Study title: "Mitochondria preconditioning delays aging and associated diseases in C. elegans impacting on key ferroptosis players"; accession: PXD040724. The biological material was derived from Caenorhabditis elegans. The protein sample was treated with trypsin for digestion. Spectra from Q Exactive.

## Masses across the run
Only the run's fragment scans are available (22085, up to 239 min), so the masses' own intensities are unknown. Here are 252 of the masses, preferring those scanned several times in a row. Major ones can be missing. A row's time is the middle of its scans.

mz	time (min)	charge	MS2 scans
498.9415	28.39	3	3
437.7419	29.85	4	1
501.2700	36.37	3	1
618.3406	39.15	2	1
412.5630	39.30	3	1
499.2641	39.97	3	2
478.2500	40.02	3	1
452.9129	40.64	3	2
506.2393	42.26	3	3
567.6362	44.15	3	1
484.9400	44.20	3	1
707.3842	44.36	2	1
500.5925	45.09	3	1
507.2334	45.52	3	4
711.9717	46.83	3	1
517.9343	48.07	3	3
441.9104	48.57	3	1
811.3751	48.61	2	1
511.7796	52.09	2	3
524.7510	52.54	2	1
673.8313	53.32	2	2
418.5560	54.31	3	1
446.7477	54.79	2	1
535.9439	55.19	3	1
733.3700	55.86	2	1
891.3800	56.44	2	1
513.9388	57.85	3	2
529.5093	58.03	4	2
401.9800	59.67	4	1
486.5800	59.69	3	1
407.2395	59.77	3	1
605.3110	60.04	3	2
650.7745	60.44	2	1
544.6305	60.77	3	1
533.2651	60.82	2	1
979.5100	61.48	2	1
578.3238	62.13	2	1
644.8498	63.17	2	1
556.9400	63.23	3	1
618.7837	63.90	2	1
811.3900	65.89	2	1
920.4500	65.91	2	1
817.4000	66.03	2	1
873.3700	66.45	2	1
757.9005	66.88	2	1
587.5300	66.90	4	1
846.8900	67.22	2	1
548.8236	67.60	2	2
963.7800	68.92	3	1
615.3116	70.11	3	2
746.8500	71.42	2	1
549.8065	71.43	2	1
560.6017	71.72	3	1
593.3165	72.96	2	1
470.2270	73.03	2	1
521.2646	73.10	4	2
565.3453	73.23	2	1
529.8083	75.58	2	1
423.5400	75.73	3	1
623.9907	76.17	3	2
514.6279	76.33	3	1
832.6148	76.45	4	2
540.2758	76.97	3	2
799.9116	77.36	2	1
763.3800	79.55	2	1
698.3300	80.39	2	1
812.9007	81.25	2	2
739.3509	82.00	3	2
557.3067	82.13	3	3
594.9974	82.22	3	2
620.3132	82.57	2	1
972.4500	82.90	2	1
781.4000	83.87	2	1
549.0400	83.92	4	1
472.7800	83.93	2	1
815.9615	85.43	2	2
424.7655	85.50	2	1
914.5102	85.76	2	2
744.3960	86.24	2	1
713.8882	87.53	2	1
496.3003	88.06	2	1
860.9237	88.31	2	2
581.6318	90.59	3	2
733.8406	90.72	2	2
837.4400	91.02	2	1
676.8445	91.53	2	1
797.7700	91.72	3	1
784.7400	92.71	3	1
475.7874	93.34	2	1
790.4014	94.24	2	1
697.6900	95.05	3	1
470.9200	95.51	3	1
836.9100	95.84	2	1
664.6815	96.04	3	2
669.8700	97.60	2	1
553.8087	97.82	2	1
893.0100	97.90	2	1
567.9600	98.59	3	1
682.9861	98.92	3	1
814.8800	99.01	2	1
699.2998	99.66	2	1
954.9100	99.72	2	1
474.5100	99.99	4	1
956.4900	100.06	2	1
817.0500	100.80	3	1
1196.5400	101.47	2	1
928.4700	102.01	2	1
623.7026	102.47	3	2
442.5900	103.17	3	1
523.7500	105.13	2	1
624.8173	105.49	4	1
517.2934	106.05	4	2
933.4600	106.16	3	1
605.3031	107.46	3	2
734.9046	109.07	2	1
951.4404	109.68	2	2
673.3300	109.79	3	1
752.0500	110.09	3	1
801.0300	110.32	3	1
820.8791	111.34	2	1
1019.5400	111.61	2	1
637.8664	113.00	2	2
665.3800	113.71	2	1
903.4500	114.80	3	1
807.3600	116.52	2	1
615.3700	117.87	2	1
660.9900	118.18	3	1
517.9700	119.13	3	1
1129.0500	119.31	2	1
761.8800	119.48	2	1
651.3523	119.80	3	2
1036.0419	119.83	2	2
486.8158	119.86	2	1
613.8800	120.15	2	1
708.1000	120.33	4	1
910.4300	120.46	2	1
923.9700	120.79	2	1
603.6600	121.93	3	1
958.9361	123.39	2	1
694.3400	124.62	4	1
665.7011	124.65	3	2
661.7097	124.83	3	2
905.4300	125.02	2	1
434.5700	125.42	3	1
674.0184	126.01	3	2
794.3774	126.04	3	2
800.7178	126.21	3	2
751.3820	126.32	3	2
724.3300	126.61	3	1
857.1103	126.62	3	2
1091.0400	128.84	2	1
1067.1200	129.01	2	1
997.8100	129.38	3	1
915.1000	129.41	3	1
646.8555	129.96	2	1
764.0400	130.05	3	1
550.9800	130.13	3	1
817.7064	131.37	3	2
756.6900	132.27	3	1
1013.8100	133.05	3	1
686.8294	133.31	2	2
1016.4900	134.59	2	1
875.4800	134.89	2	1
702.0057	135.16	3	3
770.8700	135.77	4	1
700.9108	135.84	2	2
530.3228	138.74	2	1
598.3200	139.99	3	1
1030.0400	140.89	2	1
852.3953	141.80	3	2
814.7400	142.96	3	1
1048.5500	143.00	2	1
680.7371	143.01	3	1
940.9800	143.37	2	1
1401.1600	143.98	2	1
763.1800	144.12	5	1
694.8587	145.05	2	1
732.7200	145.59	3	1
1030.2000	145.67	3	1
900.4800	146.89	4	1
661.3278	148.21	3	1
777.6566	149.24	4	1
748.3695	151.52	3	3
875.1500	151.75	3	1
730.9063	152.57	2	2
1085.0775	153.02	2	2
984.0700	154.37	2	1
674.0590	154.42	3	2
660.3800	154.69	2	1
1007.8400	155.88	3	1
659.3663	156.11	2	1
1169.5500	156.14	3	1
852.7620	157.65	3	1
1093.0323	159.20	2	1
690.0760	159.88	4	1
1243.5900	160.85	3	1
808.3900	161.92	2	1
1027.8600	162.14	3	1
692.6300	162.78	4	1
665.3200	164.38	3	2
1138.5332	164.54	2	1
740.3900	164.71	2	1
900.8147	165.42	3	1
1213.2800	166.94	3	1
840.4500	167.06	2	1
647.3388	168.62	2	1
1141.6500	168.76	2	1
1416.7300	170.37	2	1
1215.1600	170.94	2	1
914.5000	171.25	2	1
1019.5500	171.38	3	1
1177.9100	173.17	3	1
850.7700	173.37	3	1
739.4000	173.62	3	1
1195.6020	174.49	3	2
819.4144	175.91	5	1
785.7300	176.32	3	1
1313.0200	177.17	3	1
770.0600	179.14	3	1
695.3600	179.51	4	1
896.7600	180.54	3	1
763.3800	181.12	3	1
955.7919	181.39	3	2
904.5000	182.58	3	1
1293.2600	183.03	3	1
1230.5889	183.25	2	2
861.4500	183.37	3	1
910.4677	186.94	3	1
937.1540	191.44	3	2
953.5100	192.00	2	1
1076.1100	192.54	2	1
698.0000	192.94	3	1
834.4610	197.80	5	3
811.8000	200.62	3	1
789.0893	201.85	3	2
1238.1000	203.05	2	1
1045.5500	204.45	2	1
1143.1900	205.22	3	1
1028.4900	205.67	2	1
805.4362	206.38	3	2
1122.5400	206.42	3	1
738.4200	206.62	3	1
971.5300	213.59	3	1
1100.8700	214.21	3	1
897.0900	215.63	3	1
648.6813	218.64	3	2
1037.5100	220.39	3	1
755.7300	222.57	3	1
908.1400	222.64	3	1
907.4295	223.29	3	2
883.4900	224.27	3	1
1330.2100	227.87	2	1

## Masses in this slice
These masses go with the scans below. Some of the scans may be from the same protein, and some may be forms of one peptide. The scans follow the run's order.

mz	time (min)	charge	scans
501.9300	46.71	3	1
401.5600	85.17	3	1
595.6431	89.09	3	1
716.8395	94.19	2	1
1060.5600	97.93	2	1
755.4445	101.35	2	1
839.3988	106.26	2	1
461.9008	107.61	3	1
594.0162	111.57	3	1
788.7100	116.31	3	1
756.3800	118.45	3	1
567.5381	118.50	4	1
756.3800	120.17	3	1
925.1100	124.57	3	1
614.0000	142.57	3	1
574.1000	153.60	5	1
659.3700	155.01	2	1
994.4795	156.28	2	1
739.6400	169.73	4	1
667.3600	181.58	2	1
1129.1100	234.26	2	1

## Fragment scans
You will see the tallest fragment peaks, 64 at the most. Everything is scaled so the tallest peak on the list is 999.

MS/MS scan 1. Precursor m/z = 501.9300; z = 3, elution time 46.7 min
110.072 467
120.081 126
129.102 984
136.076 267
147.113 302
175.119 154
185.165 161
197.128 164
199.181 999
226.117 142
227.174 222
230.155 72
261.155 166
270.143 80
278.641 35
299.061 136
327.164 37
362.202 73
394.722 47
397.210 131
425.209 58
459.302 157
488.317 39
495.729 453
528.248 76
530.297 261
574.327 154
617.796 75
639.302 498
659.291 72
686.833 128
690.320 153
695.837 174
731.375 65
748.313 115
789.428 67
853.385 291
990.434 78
Possible identities:
1. LLTSVHYC[Carbamidomethyl]PATNK, strong, 90%
Protein: DNA replication licensing factor MCM3 (mcm-3, Q9XVR7)
Peak identities: 110.072 (imm(H)) | 129.102 (y1-H2O) | 136.076 (imm(Y)) | 147.113 (y1) | 199.181 (a2) | 227.174 (b2) | 261.155 (y2) | 270.143 (internal PAT) | 362.202 (y3) | 495.729 (y8++) | 530.297 (y5) | 639.302 (y11++) | 686.833 (y12-H2O++) | 690.320 (y6) | 695.837 (y12++) | 853.385 (y7) | 990.434 (y8)

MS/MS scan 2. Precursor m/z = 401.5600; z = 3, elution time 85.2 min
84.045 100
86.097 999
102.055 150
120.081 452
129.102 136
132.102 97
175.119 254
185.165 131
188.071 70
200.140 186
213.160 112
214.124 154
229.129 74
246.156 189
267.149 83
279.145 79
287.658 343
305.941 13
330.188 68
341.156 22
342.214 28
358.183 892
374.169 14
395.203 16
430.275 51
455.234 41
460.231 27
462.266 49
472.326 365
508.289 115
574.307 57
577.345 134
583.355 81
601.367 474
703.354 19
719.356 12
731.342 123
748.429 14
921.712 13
Possible identities:
1. SRNPFELLAR, very strong, 99%
Protein: DNA replication licensing factor MCM3 (mcm-3, Q9XVR7)
Peak identities: 84.045 (imm(E-H2O)) | 86.097 (imm(L/I)) | 102.055 (imm(E)) | 120.081 (imm(F)) | 175.119 (y1) | 229.129 (y2-NH3) | 246.156 (y2) | 330.188 (a3) | 341.156 (b3-NH3) | 342.214 (y3-NH3) | 358.183 (b3) | 374.169 (internal PFE) | 455.234 (b4) | 472.326 (y4) | 583.355 (y5-H2O) | 601.367 (y5) | 703.354 (a6) | 731.342 (b6) | 748.429 (y6)

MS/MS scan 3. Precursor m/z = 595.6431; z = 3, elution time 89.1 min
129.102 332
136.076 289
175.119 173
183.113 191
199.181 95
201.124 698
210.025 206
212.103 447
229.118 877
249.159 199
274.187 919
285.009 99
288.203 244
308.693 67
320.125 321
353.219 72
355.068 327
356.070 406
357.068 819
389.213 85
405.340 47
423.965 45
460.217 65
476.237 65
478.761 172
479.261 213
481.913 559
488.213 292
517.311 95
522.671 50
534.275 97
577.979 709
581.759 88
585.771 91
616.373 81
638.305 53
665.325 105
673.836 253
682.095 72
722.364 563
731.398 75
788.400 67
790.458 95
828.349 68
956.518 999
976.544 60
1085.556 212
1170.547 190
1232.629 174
Possible identities:
1. EVIPNFEPQDVKDVR, very strong, 99%
Protein: DNA replication licensing factor MCM3 (mcm-3, Q9XVR7)
Peak identities: 175.119 (y1) | 201.124 (a2) | 212.103 (internal PN) | 229.118 (b2) | 274.187 (y2) | 308.693 (y5++) | 389.213 (y3) | 478.761 (y8++) | 481.913 (y12+++) | 488.213 (internal PNFE) | 517.311 (y4) | 534.275 (y9-H2O++) | 616.373 (y5) | 665.325 (y11-NH3++) | 673.836 (y11++) | 722.364 (y12++) | 731.398 (y6) | 956.518 (y8) | 1085.556 (y9) | 1232.629 (y10)

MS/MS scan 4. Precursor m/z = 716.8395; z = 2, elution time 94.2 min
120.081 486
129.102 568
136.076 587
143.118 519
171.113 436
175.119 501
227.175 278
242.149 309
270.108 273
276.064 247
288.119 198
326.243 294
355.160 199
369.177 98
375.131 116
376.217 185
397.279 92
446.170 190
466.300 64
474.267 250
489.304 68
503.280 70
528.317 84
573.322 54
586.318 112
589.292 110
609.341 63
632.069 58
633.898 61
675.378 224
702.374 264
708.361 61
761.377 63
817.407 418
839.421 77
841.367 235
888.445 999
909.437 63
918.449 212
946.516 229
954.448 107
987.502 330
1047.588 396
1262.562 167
Possible identities:
1. AVDC[Carbamidomethyl]VADLDLADR, very strong, 99%
Protein: DNA replication licensing factor MCM3 (mcm-3, Q9XVR7)
Peak identities: 143.118 (a2) | 171.113 (b2) | 175.119 (y1) | 276.064 (internal DC[Carbamidomethyl]) | 375.131 (internal VDC[Carbamidomethyl]) | 446.170 (b4) | 474.267 (y4) | 589.292 (y5) | 702.374 (y6) | 817.407 (y7) | 888.445 (y8) | 987.502 (y9) | 1262.562 (y11)

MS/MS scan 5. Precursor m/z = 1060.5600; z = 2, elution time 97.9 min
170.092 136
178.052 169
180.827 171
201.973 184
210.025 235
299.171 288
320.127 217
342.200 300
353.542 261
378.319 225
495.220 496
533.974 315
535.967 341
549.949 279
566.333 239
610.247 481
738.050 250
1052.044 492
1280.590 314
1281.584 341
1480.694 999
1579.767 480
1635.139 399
Possible identities:
1. KLGQLVSLSEQNLVDC[Carbamidomethyl]STK with an M+1 precursor, strong, 90%
Protein: Cathepsin L-like (cpl-1, O45734)
Peak identities: 299.171 (internal LGQ) | 495.220 (y4) | 610.247 (y5) | 1280.590 (y11) | 1281.584 (y11 isotope) | 1480.694 (y13) | 1579.767 (y14)

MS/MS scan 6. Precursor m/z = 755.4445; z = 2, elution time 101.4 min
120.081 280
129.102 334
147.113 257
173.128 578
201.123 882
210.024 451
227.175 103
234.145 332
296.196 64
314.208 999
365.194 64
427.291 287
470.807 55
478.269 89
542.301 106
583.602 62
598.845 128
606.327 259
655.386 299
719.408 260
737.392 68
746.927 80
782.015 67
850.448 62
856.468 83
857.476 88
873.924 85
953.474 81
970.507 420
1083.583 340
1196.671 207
Possible identities:
1. SIIIINHIQMLSK, very strong, 99%
Protein: DNA replication licensing factor MCM3 (mcm-3, Q9XVR7)
Peak identities: 129.102 (y1-H2O) | 147.113 (y1) | 173.128 (a2) | 201.123 (b2) | 227.175 (internal II) | 234.145 (y2) | 296.196 (b3-H2O) | 314.208 (b3) | 365.194 (internal INH) | 427.291 (b4) | 478.269 (y4) | 542.301 (y9++) | 598.845 (y10++) | 606.327 (y5) | 655.386 (y11++) | 719.408 (y6) | 746.927 (precursor-NH3++) | 856.468 (y7) | 857.476 (y7 isotope) | 970.507 (y8) | 1083.583 (y9) | 1196.671 (y10)

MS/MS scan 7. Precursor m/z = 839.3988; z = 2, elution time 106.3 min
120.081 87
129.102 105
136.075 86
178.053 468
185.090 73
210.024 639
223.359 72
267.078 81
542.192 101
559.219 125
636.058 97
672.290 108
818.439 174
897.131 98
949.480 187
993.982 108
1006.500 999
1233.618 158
Possible identities:
1. SPMENIGMQDSLLSR, strong, 90%
Protein: DNA replication licensing factor MCM3 (mcm-3, Q9XVR7)
Peak identities: 185.090 (b2) | 542.192 (b5-NH3) | 559.219 (b5) | 818.439 (y7) | 949.480 (y8) | 1006.500 (y9) | 1233.618 (y11)

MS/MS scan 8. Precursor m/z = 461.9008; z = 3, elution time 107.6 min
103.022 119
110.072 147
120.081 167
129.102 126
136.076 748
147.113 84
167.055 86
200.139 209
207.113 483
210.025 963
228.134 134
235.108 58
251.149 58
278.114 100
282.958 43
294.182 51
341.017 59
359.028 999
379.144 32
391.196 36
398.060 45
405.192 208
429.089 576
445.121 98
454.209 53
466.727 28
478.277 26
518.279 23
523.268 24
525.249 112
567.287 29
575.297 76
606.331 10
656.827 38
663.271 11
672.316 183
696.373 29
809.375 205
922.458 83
Possible identities:
1. AYNLLHFAC[Carbamidomethyl]FK, very strong, 99%
Protein: DNA replication licensing factor MCM3 (mcm-3, Q9XVR7)
Peak identities: 110.072 (imm(H)) | 120.081 (imm(F)) | 129.102 (y1-H2O) | 136.076 (imm(Y)) | 147.113 (y1) | 200.139 (internal NL-CO) | 207.113 (a2) | 228.134 (internal NL) | 235.108 (b2) | 251.149 (internal LH) | 278.114 (internal YN) | 294.182 (y2) | 379.144 (internal FAC[Carbamidomethyl]) | 391.196 (internal YNL) | 405.192 (y6++) | 454.209 (y3) | 478.277 (internal NLLH) | 518.279 (y8++) | 525.249 (y4) | 575.297 (y9++) | 656.827 (y10++) | 672.316 (y5) | 809.375 (y6) | 922.458 (y7)

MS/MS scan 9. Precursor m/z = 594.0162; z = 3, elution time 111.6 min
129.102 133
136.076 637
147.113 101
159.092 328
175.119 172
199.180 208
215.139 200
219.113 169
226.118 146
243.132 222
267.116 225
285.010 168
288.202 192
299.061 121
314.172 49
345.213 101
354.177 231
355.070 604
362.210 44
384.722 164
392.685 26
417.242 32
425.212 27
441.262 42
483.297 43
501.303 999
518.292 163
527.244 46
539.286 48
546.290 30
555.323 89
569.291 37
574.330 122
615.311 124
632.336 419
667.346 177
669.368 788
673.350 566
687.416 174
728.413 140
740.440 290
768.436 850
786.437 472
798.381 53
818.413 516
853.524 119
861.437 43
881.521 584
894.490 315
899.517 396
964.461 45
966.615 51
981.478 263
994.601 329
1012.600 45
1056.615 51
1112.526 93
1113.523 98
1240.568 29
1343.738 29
Possible identities:
1. LRGDINVLLIGDPSVAK, very strong, 99%
Protein: DNA replication licensing factor MCM3 (mcm-3, Q9XVR7)
Peak identities: 129.102 (y1-H2O) | 147.113 (y1) | 384.722 (b7++) | 425.212 (b4-NH3) | 441.262 (b8++) | 483.297 (y5-H2O) | 501.303 (y5) | 555.323 (b5) | 669.368 (b6) | 673.350 (y7) | 740.440 (a7) | 768.436 (b7) | 786.437 (y8) | 853.524 (a8) | 881.521 (b8) | 899.517 (y9) | 994.601 (b9) | 1012.600 (y10)
Likely interfering peptide: LEAPQQMYWNTELR [z=3] - 175.119 (y1) | 243.132 (b2) | 288.202 (y2) | 314.172 (b3) | 417.242 (y3) | 518.292 (y4) | 632.336 (y5) | 798.381 (b7) | 818.413 (y6) | 981.478 (y7) | 1240.568 (y9)

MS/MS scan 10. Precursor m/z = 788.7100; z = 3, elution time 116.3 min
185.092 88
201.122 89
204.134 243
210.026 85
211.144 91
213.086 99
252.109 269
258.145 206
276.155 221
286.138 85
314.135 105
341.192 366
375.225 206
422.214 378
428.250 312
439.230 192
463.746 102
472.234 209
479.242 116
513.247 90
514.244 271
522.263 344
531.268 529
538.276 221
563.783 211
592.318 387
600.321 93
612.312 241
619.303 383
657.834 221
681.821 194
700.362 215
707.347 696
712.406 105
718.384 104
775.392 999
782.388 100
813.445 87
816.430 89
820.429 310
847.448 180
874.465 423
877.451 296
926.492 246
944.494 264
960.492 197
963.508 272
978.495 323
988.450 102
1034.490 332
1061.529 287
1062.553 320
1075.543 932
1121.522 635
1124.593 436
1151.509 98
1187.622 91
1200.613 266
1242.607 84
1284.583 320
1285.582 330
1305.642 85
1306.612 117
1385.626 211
Possible identities: no peptide assigned

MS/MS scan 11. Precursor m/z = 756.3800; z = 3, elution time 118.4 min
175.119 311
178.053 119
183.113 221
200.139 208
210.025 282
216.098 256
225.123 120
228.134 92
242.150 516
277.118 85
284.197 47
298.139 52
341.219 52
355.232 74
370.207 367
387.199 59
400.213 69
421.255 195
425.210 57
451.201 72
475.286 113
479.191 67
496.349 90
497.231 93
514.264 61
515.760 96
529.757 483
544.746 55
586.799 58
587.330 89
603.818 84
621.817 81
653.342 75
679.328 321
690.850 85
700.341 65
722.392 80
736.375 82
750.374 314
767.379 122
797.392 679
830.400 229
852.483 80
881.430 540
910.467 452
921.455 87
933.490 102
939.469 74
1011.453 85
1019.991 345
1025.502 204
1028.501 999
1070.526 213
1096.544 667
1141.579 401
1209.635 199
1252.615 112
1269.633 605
Possible identities:
1. KTFEMGLNHIADLPFSQYR, very strong, 99%
Protein: Cathepsin L-like (cpl-1, O45734)
Peak identities: 175.119 (y1) | 529.757 (b9++) | 621.817 (b11++) | 679.328 (b12++) | 700.341 (y5) | 750.374 (precursor-H2O+++) | 797.392 (y6) | 881.430 (y15++) | 910.467 (y7) | 921.455 (b8) | 1025.502 (y8) | 1096.544 (y9) | 1209.635 (y10)
Likely interfering peptide: LQQLFNNTMFVR [z=2] - 242.150 (b2) | 370.207 (b3) | 421.255 (y3) | 653.342 (y5) | 1028.501 (y8) | 1141.579 (y9) | 1269.633 (y10)

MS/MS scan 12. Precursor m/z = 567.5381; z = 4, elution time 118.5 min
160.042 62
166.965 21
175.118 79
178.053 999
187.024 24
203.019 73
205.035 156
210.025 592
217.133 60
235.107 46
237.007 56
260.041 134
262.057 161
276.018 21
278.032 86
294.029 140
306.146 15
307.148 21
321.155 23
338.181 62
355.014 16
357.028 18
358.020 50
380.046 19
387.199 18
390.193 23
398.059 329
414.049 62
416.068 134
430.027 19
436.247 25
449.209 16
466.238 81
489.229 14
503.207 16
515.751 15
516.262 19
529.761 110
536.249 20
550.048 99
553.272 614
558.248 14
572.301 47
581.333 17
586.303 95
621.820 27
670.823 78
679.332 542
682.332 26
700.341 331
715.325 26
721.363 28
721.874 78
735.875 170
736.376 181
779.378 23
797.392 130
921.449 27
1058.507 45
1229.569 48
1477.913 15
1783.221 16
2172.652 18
The same neutral mass as scan 11, at another charge and at about the same time. Recurring here: scan 11's b8, b9++, b11++, b12++, y1, y5 and y6.
Possible identities:
1. KTFEMGLNHIADLPFSQYR, very strong, 99%
Protein: Cathepsin L-like (cpl-1, O45734)
Peak identities: 175.118 (y1) | 235.107 (internal FS) | 321.155 (y2-NH3) | 338.181 (y2) | 390.193 (y6-H2O++) | 449.209 (y3-NH3) | 466.238 (y3) | 489.229 (b4-NH3) | 529.761 (b9++) | 536.249 (y4-NH3) | 553.272 (y4) | 586.303 (b10++) | 621.820 (b11++) | 670.823 (b12-NH3++) | 679.332 (b12++) | 682.332 (y5-H2O) | 700.341 (y5) | 735.875 (b13++) | 736.376 (b13++ isotope) | 779.378 (y6-H2O) | 797.392 (y6) | 921.449 (b8) | 1058.507 (b9)

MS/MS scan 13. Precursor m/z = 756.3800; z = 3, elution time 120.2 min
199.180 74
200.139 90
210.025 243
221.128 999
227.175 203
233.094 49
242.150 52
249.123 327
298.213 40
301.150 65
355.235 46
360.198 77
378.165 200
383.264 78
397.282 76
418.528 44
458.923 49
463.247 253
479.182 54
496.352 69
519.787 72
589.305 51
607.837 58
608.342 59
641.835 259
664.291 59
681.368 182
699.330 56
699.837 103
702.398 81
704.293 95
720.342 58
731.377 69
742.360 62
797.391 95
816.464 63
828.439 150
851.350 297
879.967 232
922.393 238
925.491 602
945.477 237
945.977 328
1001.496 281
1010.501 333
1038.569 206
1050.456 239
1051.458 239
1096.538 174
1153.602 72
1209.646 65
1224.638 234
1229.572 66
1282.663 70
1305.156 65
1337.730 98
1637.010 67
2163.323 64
Possible identities:
1. TFEMGLNHIADLPFSQYRK, very strong, 99%
Protein: Cathepsin L-like (cpl-1, O45734)
Peak identities: 221.128 (a2) | 249.123 (b2) | 378.165 (b3) | 463.247 (y7++) | 519.787 (y8++) | 681.368 (y5) | 720.342 (b13++) | 828.439 (y6) | 879.967 (y15++) | 925.491 (y7) | 945.477 (y16++) | 945.977 (y16++ isotope) | 1001.496 (y17-NH3++) | 1038.569 (y8) | 1096.538 (b10-H2O) | 1153.602 (y9) | 1224.638 (y10) | 1229.572 (b11) | 1337.730 (y11)

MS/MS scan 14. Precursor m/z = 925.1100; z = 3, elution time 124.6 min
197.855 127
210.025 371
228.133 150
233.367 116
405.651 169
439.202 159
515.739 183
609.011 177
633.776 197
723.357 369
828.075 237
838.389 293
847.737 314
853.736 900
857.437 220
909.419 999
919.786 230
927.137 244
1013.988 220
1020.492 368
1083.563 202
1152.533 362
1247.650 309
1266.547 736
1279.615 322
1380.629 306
Possible identities:
1. KQEITEQYLNFLDNQADTFHYR, strong, 90%
Protein: DNA replication licensing factor MCM3 (mcm-3, Q9XVR7)
Peak identities: 228.133 (internal LN) | 633.776 (y10++) | 723.357 (y5) | 838.389 (y6) | 857.437 (b7) | 909.419 (y7) | 1020.492 (b8) | 1266.547 (y10)

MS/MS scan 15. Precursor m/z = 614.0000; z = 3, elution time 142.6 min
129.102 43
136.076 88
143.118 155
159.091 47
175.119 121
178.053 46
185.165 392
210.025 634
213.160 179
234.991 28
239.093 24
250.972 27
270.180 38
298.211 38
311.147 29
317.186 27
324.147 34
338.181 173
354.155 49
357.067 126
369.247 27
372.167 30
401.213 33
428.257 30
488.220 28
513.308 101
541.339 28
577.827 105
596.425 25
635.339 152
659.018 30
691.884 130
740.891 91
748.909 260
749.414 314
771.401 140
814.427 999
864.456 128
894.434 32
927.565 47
Possible identities:
1. LVMNLDEIREILPER, strong, 90%
Protein: DNA replication licensing factor MCM3 (mcm-3, Q9XVR7)
Peak identities: 175.119 (y1) | 185.165 (a2) | 213.160 (b2) | 401.213 (y3) | 513.308 (y8++) | 577.827 (y9++) | 635.339 (y10++) | 691.884 (y11++) | 748.909 (y12++) | 749.414 (y12++ isotope) | 814.427 (y13++)

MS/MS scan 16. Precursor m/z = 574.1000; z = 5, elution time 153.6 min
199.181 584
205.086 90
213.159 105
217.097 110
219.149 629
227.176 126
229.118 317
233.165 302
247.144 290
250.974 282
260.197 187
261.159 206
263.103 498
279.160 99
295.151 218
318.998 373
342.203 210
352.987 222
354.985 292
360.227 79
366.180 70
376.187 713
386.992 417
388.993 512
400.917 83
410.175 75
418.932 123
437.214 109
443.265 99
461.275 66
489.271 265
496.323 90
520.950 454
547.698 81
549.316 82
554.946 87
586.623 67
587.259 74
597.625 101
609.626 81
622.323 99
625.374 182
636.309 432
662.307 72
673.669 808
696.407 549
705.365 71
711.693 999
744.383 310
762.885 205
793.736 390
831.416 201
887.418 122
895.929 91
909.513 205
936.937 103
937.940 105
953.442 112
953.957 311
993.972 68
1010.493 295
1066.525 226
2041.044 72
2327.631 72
Possible identities:
1. FDLIFVLLDEHDADKDANVAEHVLK, very strong, 99%
Protein: DNA replication licensing factor MCM3 (mcm-3, Q9XVR7)
Peak identities: 260.197 (y2) | 263.103 (b2) | 342.203 (internal DLI) | 360.227 (internal IFV) | 366.180 (internal EHV) | 376.187 (b3) | 437.214 (internal VAEH) | 461.275 (a4) | 489.271 (b4) | 496.323 (y4) | 597.625 (y16+++) | 625.374 (y5) | 673.669 (y18+++) | 696.407 (y6) | 705.365 (y13++) | 744.383 (y20+++) | 762.885 (y14++) | 831.416 (y15++) | 887.418 (y16-NH3++) | 895.929 (y16++) | 909.513 (y8) | 953.442 (y17++) | 1066.525 (y19++)

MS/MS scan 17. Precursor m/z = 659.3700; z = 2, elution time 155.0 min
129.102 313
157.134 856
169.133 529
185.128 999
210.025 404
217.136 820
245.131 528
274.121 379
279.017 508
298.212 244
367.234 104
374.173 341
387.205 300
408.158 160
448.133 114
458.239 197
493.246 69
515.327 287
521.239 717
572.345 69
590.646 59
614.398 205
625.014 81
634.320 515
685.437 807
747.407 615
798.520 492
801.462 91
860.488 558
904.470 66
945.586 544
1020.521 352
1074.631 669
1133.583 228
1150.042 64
Possible identities:
1. ALLC[Carbamidomethyl]LLLGGMEK, very strong, 99%
Protein: DNA replication licensing factor MCM3 (mcm-3, Q9XVR7)
Peak identities: 129.102 (y1-H2O) | 157.134 (a2) | 185.128 (b2) | 298.212 (b3) | 387.205 (internal LLC[Carbamidomethyl]) | 458.239 (b4) | 521.239 (y5) | 634.320 (y6) | 747.407 (y7) | 860.488 (y8) | 1020.521 (y9)

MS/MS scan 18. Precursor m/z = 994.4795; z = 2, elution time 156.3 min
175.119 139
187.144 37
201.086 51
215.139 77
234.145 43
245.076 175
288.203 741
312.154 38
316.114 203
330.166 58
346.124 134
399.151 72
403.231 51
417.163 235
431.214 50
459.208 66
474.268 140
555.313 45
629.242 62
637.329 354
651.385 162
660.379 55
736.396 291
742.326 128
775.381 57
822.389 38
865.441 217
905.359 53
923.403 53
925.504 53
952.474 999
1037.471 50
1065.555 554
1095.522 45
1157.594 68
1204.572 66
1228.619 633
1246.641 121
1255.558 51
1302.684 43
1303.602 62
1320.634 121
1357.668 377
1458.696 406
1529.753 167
Possible identities:
1. LTDEATEYISEVYADIR, very strong, 99%
Protein: DNA replication licensing factor MCM3 (mcm-3, Q9XVR7)
Peak identities: 175.119 (y1) | 187.144 (a2) | 201.086 (internal EA) | 215.139 (b2) | 245.076 (internal DE) | 288.203 (y2) | 312.154 (b3-H2O) | 316.114 (internal DEA) | 330.166 (b3) | 346.124 (internal TDE) | 403.231 (y3) | 417.163 (internal TDEA) | 431.214 (a4) | 459.208 (b4) | 474.268 (y4) | 637.329 (y5) | 736.396 (y6) | 742.326 (b7-H2O) | 865.441 (y7) | 923.403 (b8) | 952.474 (y8) | 1065.555 (y9) | 1228.619 (y10) | 1357.668 (y11) | 1458.696 (y12) | 1529.753 (y13)

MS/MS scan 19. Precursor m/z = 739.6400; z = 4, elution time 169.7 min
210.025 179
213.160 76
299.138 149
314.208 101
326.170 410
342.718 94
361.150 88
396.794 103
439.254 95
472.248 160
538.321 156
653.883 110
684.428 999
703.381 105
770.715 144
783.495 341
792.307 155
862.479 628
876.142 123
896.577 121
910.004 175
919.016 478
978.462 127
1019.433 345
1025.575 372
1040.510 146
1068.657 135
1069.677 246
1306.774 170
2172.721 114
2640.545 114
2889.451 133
Possible identities: unknown

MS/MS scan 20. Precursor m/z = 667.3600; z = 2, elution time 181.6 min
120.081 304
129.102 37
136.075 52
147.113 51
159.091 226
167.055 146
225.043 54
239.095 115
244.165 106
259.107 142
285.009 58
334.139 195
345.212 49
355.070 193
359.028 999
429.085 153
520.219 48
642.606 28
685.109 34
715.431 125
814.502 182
Possible identities:
1. [Acetyl]-SFGWVSLVATPK, very strong, 99%
Protein: FHA domain-containing protein (slmp-1, U4PEB6)
Peak identities: 120.081 (imm(F)) | 129.102 (y1-H2O) | 147.113 (y1) | 159.091 (imm(W)) | 244.165 (y2) | 259.107 (b2-H2O) | 334.139 (b3) | 345.212 (y3) | 520.219 (b4) | 715.431 (y7) | 814.502 (y8)

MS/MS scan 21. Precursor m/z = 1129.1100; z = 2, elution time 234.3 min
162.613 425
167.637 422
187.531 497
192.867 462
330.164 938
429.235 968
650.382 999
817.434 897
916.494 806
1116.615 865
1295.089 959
Possible identities:
1. [Acetyl]-SSIVVGSGVLAETVVGLLC[Carbamidomethyl]AAGR, weak, 60%
Protein: 3-hydroxyacyl-CoA dehydrogenase NAD binding domain-containing protein (CELE_F21C10.10, Q19660), if the peptide is right
Peak identities: 330.164 (b3) | 429.235 (b4) | 817.434 (y8) | 916.494 (y9) | 1116.615 (y11)

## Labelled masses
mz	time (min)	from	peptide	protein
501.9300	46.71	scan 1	LLTSVHYC[Carbamidomethyl]PATNK	mcm-3
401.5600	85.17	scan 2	SRNPFELLAR	mcm-3
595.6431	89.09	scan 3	EVIPNFEPQDVKDVR	mcm-3
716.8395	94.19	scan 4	AVDC[Carbamidomethyl]VADLDLADR	mcm-3
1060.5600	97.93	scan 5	KLGQLVSLSEQNLVDC[Carbamidomethyl]STK with an M+1 precursor	cpl-1
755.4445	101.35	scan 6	SIIIINHIQMLSK	mcm-3
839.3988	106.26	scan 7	SPMENIGMQDSLLSR	mcm-3
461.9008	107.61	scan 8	AYNLLHFAC[Carbamidomethyl]FK	mcm-3
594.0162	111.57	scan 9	LRGDINVLLIGDPSVAK	mcm-3
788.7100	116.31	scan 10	not assigned	-
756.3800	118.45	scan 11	KTFEMGLNHIADLPFSQYR	cpl-1
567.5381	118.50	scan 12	KTFEMGLNHIADLPFSQYR	cpl-1
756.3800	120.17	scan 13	TFEMGLNHIADLPFSQYRK	cpl-1
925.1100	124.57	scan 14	KQEITEQYLNFLDNQADTFHYR	mcm-3
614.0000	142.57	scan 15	LVMNLDEIREILPER	mcm-3
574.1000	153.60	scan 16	FDLIFVLLDEHDADKDANVAEHVLK	mcm-3
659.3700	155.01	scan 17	ALLC[Carbamidomethyl]LLLGGMEK	mcm-3
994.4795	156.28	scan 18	LTDEATEYISEVYADIR	mcm-3
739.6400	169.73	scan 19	not assigned	-
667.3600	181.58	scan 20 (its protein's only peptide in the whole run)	[Acetyl]-SFGWVSLVATPK	slmp-1 (rests on one peptide)
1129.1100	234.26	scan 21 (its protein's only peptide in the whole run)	[Acetyl]-SSIVVGSGVLAETVVGLLC[Carbamidomethyl]AAGR (uncertain)	3-hydroxyacyl-CoA dehydrogenase NAD binding domain-containing protein (Q19660), if the peptide is right (rests on one peptide)

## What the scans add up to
- Scans 1, 2, 3, 4, 6, 7, 8, 9, 14, 15, 16, 17 and 18: 13 peptides of DNA replication licensing factor MCM3 (mcm-3, Q9XVR7). These scans cover residues 18-39, 53-67, 146-158, 221-233, 263-290, 295-304, 319-330, 338-354, 467-506, 579-595 and 642-652 of its 812 residues.
- Scans 5, 11, 12 and 13: 3 peptides of Cathepsin L-like (cpl-1, O45734). These scans cover residues 74-93 and 160-178 of its 337 residues.